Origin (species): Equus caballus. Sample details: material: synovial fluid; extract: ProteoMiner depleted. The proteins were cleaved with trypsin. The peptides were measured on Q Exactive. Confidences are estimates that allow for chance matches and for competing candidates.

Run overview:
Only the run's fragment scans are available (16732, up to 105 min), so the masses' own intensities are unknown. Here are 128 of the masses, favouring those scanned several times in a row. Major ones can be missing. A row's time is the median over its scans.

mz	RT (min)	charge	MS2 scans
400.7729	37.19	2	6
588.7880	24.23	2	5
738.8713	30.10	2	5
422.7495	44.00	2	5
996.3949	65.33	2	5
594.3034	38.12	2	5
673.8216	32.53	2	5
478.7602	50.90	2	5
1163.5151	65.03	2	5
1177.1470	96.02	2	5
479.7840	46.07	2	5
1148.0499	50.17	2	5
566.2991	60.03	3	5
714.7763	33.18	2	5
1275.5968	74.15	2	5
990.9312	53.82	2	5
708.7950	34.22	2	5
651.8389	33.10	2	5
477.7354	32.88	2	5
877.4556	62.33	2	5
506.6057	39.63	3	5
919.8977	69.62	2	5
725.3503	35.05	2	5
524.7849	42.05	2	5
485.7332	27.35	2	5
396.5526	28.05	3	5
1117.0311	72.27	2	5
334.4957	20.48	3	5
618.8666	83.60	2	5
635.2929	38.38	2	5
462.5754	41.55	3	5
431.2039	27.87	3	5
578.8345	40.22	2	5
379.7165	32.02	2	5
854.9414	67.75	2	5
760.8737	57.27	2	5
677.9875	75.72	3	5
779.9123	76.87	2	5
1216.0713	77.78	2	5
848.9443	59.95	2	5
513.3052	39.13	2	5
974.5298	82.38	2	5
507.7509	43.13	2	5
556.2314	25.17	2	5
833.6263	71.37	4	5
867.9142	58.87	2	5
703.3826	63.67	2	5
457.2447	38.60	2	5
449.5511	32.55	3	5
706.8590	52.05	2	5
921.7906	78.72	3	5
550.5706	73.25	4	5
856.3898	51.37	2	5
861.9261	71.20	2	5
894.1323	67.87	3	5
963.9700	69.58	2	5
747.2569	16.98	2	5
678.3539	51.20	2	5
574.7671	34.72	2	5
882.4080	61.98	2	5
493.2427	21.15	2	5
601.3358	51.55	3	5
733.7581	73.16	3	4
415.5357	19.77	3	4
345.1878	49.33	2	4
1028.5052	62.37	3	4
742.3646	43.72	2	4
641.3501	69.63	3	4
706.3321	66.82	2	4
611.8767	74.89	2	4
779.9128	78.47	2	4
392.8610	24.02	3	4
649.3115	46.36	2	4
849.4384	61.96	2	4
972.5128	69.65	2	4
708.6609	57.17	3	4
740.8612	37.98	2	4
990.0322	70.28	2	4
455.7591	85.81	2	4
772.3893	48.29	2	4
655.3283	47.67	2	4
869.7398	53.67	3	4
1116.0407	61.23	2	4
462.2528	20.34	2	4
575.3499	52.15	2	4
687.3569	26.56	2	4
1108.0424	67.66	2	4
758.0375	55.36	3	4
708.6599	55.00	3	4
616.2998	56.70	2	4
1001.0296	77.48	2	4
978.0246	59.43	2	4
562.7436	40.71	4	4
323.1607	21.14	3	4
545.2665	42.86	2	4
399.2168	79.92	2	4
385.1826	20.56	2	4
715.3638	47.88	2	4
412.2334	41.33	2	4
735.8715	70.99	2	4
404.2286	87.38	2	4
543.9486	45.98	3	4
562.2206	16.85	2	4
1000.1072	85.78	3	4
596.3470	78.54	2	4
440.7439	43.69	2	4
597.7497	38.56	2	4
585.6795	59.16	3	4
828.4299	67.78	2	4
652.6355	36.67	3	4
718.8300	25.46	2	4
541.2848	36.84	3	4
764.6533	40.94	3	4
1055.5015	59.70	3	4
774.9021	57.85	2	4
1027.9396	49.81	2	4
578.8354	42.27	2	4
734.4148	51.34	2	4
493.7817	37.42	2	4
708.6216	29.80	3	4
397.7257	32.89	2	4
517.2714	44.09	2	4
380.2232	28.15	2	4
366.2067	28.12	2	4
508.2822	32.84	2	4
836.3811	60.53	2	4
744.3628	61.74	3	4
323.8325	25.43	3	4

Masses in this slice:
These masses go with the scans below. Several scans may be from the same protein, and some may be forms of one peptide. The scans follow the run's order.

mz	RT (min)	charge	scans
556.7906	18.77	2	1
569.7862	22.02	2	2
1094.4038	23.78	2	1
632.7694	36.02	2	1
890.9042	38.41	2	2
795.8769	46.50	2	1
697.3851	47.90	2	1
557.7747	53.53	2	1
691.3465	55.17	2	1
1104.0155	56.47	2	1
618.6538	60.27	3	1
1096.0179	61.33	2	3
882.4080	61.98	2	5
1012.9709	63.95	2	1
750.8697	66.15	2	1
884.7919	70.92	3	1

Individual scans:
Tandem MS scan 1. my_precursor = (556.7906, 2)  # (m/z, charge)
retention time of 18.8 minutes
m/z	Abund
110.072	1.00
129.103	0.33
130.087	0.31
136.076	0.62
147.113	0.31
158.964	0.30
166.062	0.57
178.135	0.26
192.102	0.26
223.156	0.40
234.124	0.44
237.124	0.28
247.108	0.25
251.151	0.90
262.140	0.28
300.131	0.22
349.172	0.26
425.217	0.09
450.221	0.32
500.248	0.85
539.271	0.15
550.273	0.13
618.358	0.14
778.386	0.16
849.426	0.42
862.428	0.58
Best hit: LHGNQITSDK
Estimated confidence: 99%
Protein: Fibromodulin (FMOD, A2Q126)
Ions assigned: 110.072 immonium H, 129.103 y(1)-H2O, 130.087 y(1)-NH3, 147.113 y(1), 223.156 a(2), 251.151 b(2), 262.140 y(2), 300.131 GNQ internal, 349.172 y(3), 450.221 y(4), 500.248 y(9)++, 550.273 b(5), 862.428 y(8)

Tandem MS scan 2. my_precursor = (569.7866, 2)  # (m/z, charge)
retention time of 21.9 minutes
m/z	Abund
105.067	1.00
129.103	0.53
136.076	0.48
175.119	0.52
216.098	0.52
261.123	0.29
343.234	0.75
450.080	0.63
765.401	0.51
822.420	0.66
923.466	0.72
Best hit: SQTGPGEH(+57.02)LR
Estimated confidence: 35%
Also possible: SQTGPGE(+57.02)HLR - 5%
Protein: Thrombospondin-4 (THBS4, F7E0P3), if the peptide is right
Ions assigned for the leading candidate: 175.119 y(1), 216.098 b(2), 765.401 y(6), 822.420 y(7), 923.466 y(8)

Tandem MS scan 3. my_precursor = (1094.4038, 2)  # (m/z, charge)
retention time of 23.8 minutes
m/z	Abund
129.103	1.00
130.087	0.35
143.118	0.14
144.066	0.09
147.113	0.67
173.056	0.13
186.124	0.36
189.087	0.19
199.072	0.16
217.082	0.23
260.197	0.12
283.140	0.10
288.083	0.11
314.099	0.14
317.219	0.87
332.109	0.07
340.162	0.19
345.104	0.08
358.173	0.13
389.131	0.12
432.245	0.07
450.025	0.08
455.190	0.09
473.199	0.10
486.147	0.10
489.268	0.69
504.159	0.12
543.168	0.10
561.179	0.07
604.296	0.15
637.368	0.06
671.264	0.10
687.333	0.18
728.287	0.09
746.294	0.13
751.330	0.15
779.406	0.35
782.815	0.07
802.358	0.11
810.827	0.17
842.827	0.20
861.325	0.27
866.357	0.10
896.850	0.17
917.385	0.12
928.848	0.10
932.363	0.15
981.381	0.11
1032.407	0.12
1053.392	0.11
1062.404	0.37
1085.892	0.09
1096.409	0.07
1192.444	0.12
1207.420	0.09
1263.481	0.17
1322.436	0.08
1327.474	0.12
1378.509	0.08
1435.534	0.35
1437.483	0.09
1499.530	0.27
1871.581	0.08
Best hit: DTDGDGKGDAC(+57.02)DDDM(+15.99)DGDGIK
Estimated confidence: 99%
Protein: Thrombospondin-4 (THBS4, F7E0P3)
Ions assigned: 129.103 y(1)-H2O, 130.087 y(1)-NH3, 147.113 y(1), 173.056 DG internal, 186.124 GK internal, 189.087 a(2), 199.072 b(2)-H2O, 217.082 b(2), 260.197 y(2), 288.083 DGD internal, 314.099 b(3)-H2O, 317.219 y(3), 332.109 b(3), 345.104 DGDG internal, 358.173 GDGK internal, 389.131 b(4), 432.245 y(4), 486.147 b(5)-H2O, 489.268 y(5), 504.159 b(5), 543.168 b(6)-H2O, 561.179 b(6), 604.296 y(6), 671.264 b(7)-H2O, 687.333 y(7)-CH4SO, 728.287 b(8)-H2O, 746.294 b(8), 751.330 y(7), 802.358 y(8)-CH4SO, 810.827 y(16)-CH4SO++, 842.827 y(16)++, 861.325 b(9), 866.357 y(8), 896.850 y(18)-CH4SO++, 917.385 y(9)-CH4SO, 928.848 y(18)++, 932.363 b(10), 981.381 y(9), 1032.407 y(10)-CH4SO, 1062.404 prec-CH4SO++, 1085.892 prec-NH3++, 1096.409 y(10), 1192.444 y(11)-CH4SO, 1207.420 b(12), 1263.481 y(12)-CH4SO, 1322.436 b(13), 1327.474 y(12), 1378.509 y(13)-CH4SO, 1435.534 y(14)-CH4SO, 1437.483 b(14), 1499.530 y(14), 1871.581 b(18)

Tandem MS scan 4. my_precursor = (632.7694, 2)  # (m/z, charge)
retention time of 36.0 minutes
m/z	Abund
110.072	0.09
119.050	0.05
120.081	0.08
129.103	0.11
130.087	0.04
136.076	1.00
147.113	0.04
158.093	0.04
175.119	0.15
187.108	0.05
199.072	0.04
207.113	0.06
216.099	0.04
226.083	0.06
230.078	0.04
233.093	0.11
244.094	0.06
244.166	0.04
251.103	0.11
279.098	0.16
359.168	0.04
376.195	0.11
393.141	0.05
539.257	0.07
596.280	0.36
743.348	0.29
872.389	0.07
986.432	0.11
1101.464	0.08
Best hit: YDNEFGYSNR
Estimated confidence: 99%
Protein: Glyceraldehyde-3-phosphate dehydrogenase (GAPDH, A0A9L0SCR2)
Ions assigned: 120.081 immonium F, 136.076 immonium Y, 158.093 y(1)-NH3, 175.119 y(1), 216.099 NE-CO internal, 226.083 NE-H2O internal, 230.078 DN internal, 244.094 NE internal, 251.103 a(2), 279.098 b(2), 359.168 y(3)-NH3, 376.195 y(3), 393.141 b(3), 539.257 y(4), 596.280 y(5), 743.348 y(6), 872.389 y(7), 986.432 y(8), 1101.464 y(9)

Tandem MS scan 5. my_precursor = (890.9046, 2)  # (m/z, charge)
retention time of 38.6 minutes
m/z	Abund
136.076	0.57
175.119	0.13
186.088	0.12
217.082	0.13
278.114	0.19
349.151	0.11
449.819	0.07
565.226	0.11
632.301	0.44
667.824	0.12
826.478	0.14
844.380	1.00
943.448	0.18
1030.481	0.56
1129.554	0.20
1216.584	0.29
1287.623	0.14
Best hit: TDYNASVSVPDSSGPER
Estimated confidence: 99%
Protein: Heterogeneous nuclear ribonucleoprotein K (HNRNPK, F6Q4Q1)
Ions assigned: 136.076 immonium Y, 175.119 y(1), 186.088 NA internal, 217.082 b(2), 278.114 YN internal, 349.151 YNA internal, 565.226 b(5), 632.301 y(6), 844.380 y(8), 943.448 y(9), 1030.481 y(10), 1129.554 y(11), 1216.584 y(12), 1287.623 y(13)

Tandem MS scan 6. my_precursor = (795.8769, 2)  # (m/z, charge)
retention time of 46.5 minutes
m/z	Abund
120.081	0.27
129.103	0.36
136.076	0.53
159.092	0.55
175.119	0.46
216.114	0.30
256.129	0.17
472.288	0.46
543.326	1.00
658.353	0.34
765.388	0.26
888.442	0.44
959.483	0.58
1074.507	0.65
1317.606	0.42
Best hit: SSVGWDATEDAPISR
Estimated confidence: 99%
Protein: Rho GTPase activating protein 25 (ARHGAP25, A0A3Q2HWA8)
Ions assigned: 159.092 immonium W, 175.119 y(1), 256.129 b(3)-H2O, 472.288 y(4), 543.326 y(5), 658.353 y(6), 888.442 y(8), 959.483 y(9), 1074.507 y(10), 1317.606 y(12)

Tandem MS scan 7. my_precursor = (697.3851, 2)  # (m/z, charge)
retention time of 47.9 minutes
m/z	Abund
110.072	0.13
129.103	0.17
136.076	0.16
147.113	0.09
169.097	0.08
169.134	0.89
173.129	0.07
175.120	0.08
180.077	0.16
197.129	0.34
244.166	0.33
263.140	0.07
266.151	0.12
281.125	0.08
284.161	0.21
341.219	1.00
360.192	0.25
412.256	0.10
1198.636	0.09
Best hit: PVSIEEVEVAPPK
Estimated confidence: 99%
Protein: Alcohol dehydrogenase class-3 (ADH5, P19854)
Ions assigned: 129.103 y(1)-H2O, 147.113 y(1), 169.097 AP internal, 169.134 a(2), 197.129 b(2), 244.166 y(2), 266.151 b(3)-H2O, 284.161 b(3), 341.219 y(3), 412.256 y(4)

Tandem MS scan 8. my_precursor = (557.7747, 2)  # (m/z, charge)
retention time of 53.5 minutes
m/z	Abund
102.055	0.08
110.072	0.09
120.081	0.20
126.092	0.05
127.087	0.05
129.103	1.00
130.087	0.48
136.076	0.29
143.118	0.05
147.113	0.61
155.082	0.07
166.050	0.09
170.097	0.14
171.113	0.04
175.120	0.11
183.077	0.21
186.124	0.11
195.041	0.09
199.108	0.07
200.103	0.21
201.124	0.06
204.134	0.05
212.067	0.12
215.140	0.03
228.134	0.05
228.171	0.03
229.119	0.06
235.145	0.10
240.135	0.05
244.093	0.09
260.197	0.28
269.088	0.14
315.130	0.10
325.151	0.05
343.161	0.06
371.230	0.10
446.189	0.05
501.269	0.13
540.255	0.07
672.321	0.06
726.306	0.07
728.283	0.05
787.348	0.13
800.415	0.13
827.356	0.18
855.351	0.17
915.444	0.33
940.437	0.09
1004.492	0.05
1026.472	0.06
Best hit: AQDFLEELK + a sodium ion in place of a proton (+21.982 Da) (site open)
Estimated confidence: 90%
Protein: Thrombospondin-4 (THBS4, F7E0P3)
Ions assigned: 102.055 immonium E, 120.081 immonium F, 129.103 y(1)-H2O, 130.087 y(1)-NH3, 147.113 y(1), 183.077 b(2)-NH3, 200.103 b(2), 244.093 QD internal, 260.197 y(2), 315.130 b(3), 371.230 y(3)-H2O, 726.306 b(6), 800.415 y(6), 827.356 a(7), 855.351 b(7), 915.444 y(7), 1026.472 y(8)-NH3

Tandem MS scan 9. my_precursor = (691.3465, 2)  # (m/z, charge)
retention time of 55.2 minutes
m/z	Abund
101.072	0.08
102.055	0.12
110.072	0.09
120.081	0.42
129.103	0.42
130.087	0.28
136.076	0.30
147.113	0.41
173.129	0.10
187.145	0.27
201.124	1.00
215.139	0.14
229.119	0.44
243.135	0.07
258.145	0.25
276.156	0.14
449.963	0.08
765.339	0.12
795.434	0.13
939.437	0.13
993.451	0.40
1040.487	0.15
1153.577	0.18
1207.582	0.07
Best hit: DILTANDIDIEK and a sodium ion in place of a proton (+21.982 Da), position not fixed by the fragments
Estimated confidence: 90%
Protein: Apolipoprotein D (APOD, A0A9L0SZP4)
Ions assigned: 102.055 immonium E, 129.103 y(1)-H2O, 130.087 y(1)-NH3, 147.113 y(1), 187.145 LT-CO internal, 201.124 a(2), 215.139 LT internal, 229.119 b(2), 243.135 IE internal, 258.145 y(2)-H2O, 276.156 y(2), 765.339 b(7), 939.437 y(8), 993.451 b(9), 1040.487 y(9), 1153.577 y(10)

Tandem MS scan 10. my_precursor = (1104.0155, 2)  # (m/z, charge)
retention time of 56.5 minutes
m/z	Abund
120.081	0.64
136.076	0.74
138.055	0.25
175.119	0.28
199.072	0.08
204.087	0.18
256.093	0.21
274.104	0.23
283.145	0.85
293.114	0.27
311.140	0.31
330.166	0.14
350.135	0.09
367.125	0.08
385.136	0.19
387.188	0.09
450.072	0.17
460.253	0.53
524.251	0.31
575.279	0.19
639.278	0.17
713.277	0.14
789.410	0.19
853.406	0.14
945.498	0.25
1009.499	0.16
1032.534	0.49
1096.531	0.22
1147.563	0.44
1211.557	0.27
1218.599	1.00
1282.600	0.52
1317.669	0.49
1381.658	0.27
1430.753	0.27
Best hit: FYEGSELVADSGVTIDTTM(+15.99)R
Estimated confidence: 99%
Protein: Thrombospondin-4 (THBS4, F7E0P3)
Ions assigned: 120.081 immonium F, 136.076 immonium Y, 175.119 y(1), 256.093 EGS-H2O internal, 274.104 EGS internal, 283.145 a(2), 293.114 YE internal, 311.140 b(2), 330.166 SEL internal, 350.135 YEG internal, 387.188 GSEL internal, 460.253 y(4)-CH4SO, 524.251 y(4), 575.279 y(5)-CH4SO, 639.278 y(5), 713.277 b(6), 789.410 y(7)-CH4SO, 853.406 y(7), 945.498 y(9)-CH4SO, 1009.499 y(9), 1032.534 y(10)-CH4SO, 1096.531 y(10), 1147.563 y(11)-CH4SO, 1211.557 y(11), 1218.599 y(12)-CH4SO, 1282.600 y(12), 1317.669 y(13)-CH4SO, 1381.658 y(13), 1430.753 y(14)-CH4SO

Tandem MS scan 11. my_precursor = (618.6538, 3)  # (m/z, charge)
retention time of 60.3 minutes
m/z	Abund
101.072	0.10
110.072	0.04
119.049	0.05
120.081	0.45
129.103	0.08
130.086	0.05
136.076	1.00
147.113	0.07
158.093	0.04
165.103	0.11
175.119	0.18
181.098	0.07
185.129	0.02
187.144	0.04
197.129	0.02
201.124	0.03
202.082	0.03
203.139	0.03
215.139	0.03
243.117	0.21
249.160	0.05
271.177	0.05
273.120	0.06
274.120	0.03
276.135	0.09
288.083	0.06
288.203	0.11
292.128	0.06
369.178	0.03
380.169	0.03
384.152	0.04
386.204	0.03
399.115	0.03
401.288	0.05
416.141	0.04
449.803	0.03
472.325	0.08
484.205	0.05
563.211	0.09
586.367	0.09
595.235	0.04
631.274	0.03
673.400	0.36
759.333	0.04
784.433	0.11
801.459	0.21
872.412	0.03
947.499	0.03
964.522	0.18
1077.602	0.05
Best hit: FQDGDLTLYQSNAILR
Estimated confidence: 99%
Protein: Glutathione S-transferase (LOC100053249, F6VSN2)
Ions assigned: 101.072 immonium Q, 120.081 immonium F, 136.076 immonium Y, 158.093 y(1)-NH3, 175.119 y(1), 185.129 AI internal, 187.144 LT-CO internal, 197.129 LT-H2O internal, 202.082 SN internal, 215.139 LT internal, 271.177 y(2)-NH3, 273.120 SNA internal, 276.135 b(2), 288.083 DGD internal, 288.203 y(2), 292.128 YQ internal, 386.204 SNAI internal, 401.288 y(3), 416.141 QDGD internal, 472.325 y(4), 563.211 b(5), 586.367 y(5), 673.400 y(6), 759.333 b(7)-H2O, 784.433 y(7)-NH3, 801.459 y(7), 872.412 b(8)-H2O, 947.499 y(8)-NH3, 964.522 y(8), 1077.602 y(9)

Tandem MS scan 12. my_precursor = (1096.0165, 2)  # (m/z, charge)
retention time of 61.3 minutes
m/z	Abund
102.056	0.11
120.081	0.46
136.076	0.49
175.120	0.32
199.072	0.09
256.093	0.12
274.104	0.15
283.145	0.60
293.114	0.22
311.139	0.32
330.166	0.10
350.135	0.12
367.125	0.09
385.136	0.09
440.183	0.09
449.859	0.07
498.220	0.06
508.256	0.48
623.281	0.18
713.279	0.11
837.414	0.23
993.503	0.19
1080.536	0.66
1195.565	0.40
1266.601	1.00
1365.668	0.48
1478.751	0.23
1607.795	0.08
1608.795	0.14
Compared with scan 10, the neutral mass is about 16.00 Da lighter. The peaks in common include that scan's b(2), b(6) and y(1). Shifted by that mass: that scan's y(4) to 508.256, y(5) to 623.281, y(7) to 837.414, y(9) to 993.503, y(10) to 1080.536.
Best hit: FYEGSELVADSGVTIDTTMR
Estimated confidence: 99%
Protein: Thrombospondin-4 (THBS4, F7E0P3)
Ions assigned: 102.056 immonium E, 120.081 immonium F, 136.076 immonium Y, 175.120 y(1), 256.093 EGS-H2O internal, 274.104 EGS internal, 283.145 a(2), 293.114 YE internal, 311.139 b(2), 330.166 SEL internal, 350.135 YEG internal, 440.183 b(3), 508.256 y(4), 623.281 y(5), 713.279 b(6), 837.414 y(7), 993.503 y(9), 1080.536 y(10), 1195.565 y(11), 1266.601 y(12), 1365.668 y(13), 1478.751 y(14), 1607.795 y(15), 1608.795 y(15) isotope

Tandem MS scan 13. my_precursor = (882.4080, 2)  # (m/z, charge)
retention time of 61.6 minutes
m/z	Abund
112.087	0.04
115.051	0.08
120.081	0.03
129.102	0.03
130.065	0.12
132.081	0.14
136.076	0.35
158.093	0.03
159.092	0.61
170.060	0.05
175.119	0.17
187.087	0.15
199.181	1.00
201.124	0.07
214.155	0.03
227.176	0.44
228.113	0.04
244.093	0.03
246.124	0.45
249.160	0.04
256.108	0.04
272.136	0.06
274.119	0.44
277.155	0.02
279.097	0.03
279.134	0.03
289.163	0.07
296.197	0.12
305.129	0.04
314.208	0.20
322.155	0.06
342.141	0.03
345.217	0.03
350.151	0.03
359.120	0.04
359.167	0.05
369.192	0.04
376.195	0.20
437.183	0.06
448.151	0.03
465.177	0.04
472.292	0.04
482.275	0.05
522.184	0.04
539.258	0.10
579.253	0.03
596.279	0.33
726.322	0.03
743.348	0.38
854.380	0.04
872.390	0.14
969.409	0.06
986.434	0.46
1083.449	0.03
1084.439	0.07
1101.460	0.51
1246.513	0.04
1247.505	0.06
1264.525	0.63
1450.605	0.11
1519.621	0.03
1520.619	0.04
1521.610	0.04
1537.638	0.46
Relative to scan 4, the neutral mass is about 499.28 Da heavier. The peaks in common include that scan's y(1), y(3), y(4), y(5), y(6), y(7), y(8) and y(9).
Best hit: LISWYDNEFGYSNR
Estimated confidence: 99%
Protein: Glyceraldehyde-3-phosphate dehydrogenase (GAPDH, A0A9L0SCR2)
Ions assigned: 112.087 immonium R-NH3, 120.081 immonium F, 136.076 immonium Y, 158.093 y(1)-NH3, 159.092 immonium W, 175.119 y(1), 199.181 a(2), 201.124 IS internal, 227.176 b(2), 244.093 NE internal, 246.124 SW-CO internal, 256.108 SW-H2O internal, 272.136 y(2)-NH3, 274.119 SW internal, 279.097 YD internal, 289.163 y(2), 296.197 b(3)-H2O, 314.208 b(3), 322.155 WY-CO internal, 350.151 WY internal, 359.120 DNE internal, 359.167 y(3)-NH3, 376.195 y(3), 437.183 SWY internal, 465.177 WYD internal, 482.275 b(4)-H2O, 522.184 YDNE internal, 539.258 y(4), 579.253 y(5)-NH3, 596.279 y(5), 726.322 y(6)-NH3, 743.348 y(6), 854.380 y(7)-H2O, 872.390 y(7), 969.409 y(8)-NH3, 986.434 y(8), 1083.449 y(9)-H2O, 1084.439 y(9)-NH3, 1101.460 y(9), 1246.513 y(10)-H2O, 1247.505 y(10)-NH3, 1264.525 y(10), 1450.605 y(11), 1519.621 y(12)-H2O, 1520.619 y(12)-NH3, 1521.610 y(12)-NH3 isotope, 1537.638 y(12)

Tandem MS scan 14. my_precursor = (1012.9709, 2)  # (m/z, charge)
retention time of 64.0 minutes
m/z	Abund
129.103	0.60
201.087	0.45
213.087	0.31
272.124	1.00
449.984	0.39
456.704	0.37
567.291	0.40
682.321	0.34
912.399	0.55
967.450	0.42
Best hit: EAALVDMVNDGVEDLRC(+47.98)K
Estimated confidence: 40%
Protein: Glutathione S-transferase (LOC100053249, F6VSN2), if the peptide is right
Ions assigned: 129.103 y(1)-H2O, 201.087 b(2), 272.124 b(3), 567.291 y(4), 682.321 y(5), 967.450 y(8)

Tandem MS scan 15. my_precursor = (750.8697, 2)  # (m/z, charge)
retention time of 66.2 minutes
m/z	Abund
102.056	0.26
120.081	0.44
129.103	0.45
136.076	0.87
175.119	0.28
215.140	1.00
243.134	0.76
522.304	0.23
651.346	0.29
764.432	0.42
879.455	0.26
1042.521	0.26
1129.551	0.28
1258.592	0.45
Best hit: LEESYDLESFLR
Estimated confidence: 99%
Protein: Serpin B8 (SERPINB8, A0A3Q2LD63)
Ions assigned: 102.056 immonium E, 120.081 immonium F, 136.076 immonium Y, 175.119 y(1), 215.140 a(2), 243.134 b(2), 522.304 y(4), 651.346 y(5), 764.432 y(6), 879.455 y(7), 1042.521 y(8), 1129.551 y(9), 1258.592 y(10)

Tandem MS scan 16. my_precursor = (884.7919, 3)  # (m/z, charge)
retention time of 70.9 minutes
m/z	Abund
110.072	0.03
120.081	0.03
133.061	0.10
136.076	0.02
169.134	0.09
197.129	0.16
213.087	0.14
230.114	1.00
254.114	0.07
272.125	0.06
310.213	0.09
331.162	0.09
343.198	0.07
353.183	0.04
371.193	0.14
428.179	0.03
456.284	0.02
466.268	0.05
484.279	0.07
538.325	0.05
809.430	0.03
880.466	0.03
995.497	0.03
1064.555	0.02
Best hit: SSPVIIDASTAIDAPSNLHFLATTPN
Estimated confidence: 60%
Protein: Fibronectin (FN1, Q28377), if the peptide is right
Ions assigned: 110.072 immonium H, 120.081 immonium F, 133.061 y(1), 169.134 PV-CO internal, 197.129 PV internal, 213.087 y(2)-NH3, 230.114 y(2), 254.114 b(3)-H2O, 272.125 b(3), 310.213 PVI internal, 331.162 y(3), 343.198 a(4), 353.183 b(4)-H2O, 371.193 b(4), 456.284 a(5), 466.268 b(5)-H2O, 484.279 b(5), 538.325 PVIID internal

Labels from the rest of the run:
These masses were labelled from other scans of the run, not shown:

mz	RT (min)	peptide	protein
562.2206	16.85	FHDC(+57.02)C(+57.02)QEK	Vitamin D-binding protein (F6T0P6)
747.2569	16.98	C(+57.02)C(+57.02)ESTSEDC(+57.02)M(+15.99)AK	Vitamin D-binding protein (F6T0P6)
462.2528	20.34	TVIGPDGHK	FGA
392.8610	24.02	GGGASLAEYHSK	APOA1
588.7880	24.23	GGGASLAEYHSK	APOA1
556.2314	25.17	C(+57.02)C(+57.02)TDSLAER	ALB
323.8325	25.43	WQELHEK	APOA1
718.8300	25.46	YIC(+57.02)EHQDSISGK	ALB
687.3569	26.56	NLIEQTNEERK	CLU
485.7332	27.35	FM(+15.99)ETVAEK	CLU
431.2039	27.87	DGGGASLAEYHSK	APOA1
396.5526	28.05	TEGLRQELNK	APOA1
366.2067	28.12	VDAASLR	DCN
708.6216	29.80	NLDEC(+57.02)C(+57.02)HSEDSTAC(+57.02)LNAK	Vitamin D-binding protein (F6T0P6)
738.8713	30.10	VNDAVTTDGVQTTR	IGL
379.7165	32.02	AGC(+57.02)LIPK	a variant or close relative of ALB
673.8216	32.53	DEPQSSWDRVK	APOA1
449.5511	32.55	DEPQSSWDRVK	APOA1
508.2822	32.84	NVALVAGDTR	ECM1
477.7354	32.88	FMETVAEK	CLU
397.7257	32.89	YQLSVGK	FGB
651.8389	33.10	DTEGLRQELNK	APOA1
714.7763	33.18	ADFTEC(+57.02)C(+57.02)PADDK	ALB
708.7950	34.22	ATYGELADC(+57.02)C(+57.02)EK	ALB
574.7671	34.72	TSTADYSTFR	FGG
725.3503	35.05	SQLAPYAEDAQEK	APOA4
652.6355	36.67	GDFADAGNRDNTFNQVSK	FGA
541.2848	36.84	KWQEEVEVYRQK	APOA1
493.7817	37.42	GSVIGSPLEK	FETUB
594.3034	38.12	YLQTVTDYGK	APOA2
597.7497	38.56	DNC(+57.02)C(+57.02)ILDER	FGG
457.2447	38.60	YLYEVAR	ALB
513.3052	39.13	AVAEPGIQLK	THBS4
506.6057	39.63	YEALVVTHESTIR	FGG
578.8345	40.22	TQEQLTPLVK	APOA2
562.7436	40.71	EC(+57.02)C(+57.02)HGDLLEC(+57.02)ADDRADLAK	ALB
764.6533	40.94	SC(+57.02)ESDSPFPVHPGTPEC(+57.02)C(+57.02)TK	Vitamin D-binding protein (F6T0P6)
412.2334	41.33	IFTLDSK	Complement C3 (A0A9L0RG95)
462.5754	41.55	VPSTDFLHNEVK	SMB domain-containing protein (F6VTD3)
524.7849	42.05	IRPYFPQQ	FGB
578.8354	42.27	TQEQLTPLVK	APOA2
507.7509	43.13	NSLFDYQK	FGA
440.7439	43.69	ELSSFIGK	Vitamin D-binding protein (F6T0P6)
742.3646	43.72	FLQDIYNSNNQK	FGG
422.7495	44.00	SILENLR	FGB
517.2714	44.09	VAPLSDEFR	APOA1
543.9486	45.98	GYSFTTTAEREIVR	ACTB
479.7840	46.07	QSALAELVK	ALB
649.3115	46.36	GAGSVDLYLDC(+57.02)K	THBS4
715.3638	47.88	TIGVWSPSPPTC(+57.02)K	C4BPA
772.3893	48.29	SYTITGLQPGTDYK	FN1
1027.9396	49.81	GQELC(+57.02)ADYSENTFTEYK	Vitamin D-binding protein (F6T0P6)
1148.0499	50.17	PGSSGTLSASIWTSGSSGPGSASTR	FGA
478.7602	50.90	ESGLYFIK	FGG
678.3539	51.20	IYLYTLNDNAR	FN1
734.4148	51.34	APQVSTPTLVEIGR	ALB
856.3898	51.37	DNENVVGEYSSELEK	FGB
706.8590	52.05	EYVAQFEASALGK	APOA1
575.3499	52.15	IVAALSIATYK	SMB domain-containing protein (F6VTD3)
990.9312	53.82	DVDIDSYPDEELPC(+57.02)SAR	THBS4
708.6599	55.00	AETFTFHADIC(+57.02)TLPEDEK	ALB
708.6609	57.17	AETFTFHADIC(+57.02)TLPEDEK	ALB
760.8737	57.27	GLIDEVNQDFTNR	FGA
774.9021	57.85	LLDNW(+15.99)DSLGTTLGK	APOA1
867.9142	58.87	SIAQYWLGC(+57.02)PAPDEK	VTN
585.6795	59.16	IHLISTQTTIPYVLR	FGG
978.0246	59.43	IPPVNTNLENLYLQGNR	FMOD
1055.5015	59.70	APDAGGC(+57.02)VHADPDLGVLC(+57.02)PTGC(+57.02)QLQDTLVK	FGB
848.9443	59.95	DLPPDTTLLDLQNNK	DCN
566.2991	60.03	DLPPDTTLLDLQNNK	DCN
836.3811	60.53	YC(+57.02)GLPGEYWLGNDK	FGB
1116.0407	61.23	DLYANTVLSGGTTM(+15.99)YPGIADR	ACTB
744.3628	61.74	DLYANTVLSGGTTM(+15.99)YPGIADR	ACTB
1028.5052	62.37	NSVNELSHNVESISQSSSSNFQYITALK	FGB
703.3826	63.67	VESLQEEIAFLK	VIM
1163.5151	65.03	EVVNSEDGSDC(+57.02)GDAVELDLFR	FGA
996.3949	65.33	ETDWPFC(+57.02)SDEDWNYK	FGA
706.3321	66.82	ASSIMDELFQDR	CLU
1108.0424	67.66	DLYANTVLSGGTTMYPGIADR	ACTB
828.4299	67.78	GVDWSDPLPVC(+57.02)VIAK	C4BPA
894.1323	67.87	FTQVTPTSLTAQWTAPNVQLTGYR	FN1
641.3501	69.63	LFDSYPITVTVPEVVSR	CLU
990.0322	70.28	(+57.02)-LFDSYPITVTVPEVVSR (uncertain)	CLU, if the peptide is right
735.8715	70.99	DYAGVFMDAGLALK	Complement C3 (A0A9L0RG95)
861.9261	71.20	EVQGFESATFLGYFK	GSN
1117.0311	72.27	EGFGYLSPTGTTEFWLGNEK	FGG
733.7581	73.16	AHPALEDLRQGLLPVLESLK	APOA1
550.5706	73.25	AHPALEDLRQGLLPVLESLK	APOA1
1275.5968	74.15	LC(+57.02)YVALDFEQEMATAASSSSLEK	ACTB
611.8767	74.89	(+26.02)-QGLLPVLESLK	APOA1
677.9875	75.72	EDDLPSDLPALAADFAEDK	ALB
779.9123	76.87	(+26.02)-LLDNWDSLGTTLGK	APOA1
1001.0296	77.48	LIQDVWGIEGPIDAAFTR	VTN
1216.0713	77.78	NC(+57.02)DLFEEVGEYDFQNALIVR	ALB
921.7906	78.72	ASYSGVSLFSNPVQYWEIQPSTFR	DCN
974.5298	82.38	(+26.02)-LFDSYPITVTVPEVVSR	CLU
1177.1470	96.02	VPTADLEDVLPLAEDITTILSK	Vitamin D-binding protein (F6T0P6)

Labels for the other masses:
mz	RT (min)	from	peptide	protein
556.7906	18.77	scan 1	LHGNQITSDK	FMOD
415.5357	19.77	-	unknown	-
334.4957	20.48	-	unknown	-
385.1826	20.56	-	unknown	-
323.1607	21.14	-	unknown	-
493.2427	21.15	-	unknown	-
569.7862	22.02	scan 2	SQTGPGEH(+57.02)LR (only a guess)	THBS4, if the peptide is right
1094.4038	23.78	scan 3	DTDGDGKGDAC(+57.02)DDDM(+15.99)DGDGIK	THBS4
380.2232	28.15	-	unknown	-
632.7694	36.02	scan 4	YDNEFGYSNR	GAPDH
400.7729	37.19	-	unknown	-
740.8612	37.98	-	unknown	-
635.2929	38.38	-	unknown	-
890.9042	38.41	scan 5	TDYNASVSVPDSSGPER	HNRNPK
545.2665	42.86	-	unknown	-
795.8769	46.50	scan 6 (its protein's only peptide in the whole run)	SSVGWDATEDAPISR	ARHGAP25 (rests on one peptide)
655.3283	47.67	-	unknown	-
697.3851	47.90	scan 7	PVSIEEVEVAPPK	ADH5
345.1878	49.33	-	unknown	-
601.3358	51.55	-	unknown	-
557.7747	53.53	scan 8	AQDFLEELK, carrying a sodium ion in place of a proton (+21.982 Da) at an undetermined site	THBS4
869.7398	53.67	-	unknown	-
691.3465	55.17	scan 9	DILTANDIDIEK + a sodium ion in place of a proton (+21.982 Da) (site open)	APOD
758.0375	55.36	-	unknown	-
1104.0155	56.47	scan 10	FYEGSELVADSGVTIDTTM(+15.99)R	THBS4
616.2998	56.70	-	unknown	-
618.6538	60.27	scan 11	FQDGDLTLYQSNAILR	Glutathione S-transferase (F6VSN2)
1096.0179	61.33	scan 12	FYEGSELVADSGVTIDTTMR	THBS4
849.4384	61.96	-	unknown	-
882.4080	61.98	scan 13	LISWYDNEFGYSNR	GAPDH
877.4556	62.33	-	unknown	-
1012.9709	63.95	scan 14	EAALVDMVNDGVEDLRC(+47.98)K (only a guess)	Glutathione S-transferase (F6VSN2), if the peptide is right
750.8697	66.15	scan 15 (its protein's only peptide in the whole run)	LEESYDLESFLR	SERPINB8 (rests on one peptide)
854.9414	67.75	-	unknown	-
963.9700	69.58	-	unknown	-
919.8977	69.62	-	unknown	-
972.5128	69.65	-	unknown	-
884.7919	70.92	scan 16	SSPVIIDASTAIDAPSNLHFLATTPN (uncertain)	FN1, if the peptide is right
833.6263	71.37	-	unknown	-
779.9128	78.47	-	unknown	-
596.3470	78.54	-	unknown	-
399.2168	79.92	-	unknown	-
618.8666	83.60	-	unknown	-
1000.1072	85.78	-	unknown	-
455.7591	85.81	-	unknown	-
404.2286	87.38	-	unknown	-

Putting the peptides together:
- Scans 3, 8, 10 and 12: 3 peptides of Thrombospondin-4 (THBS4, F7E0P3). These scans cover residues 179-187, 556-576 and 898-917 of its 961 residues. Scan 2 may belong here too.
- Scans 4 and 13: 2 peptides of Glyceraldehyde-3-phosphate dehydrogenase (GAPDH, A0A9L0SCR2). These scans cover residues 322-335 of its 347 residues.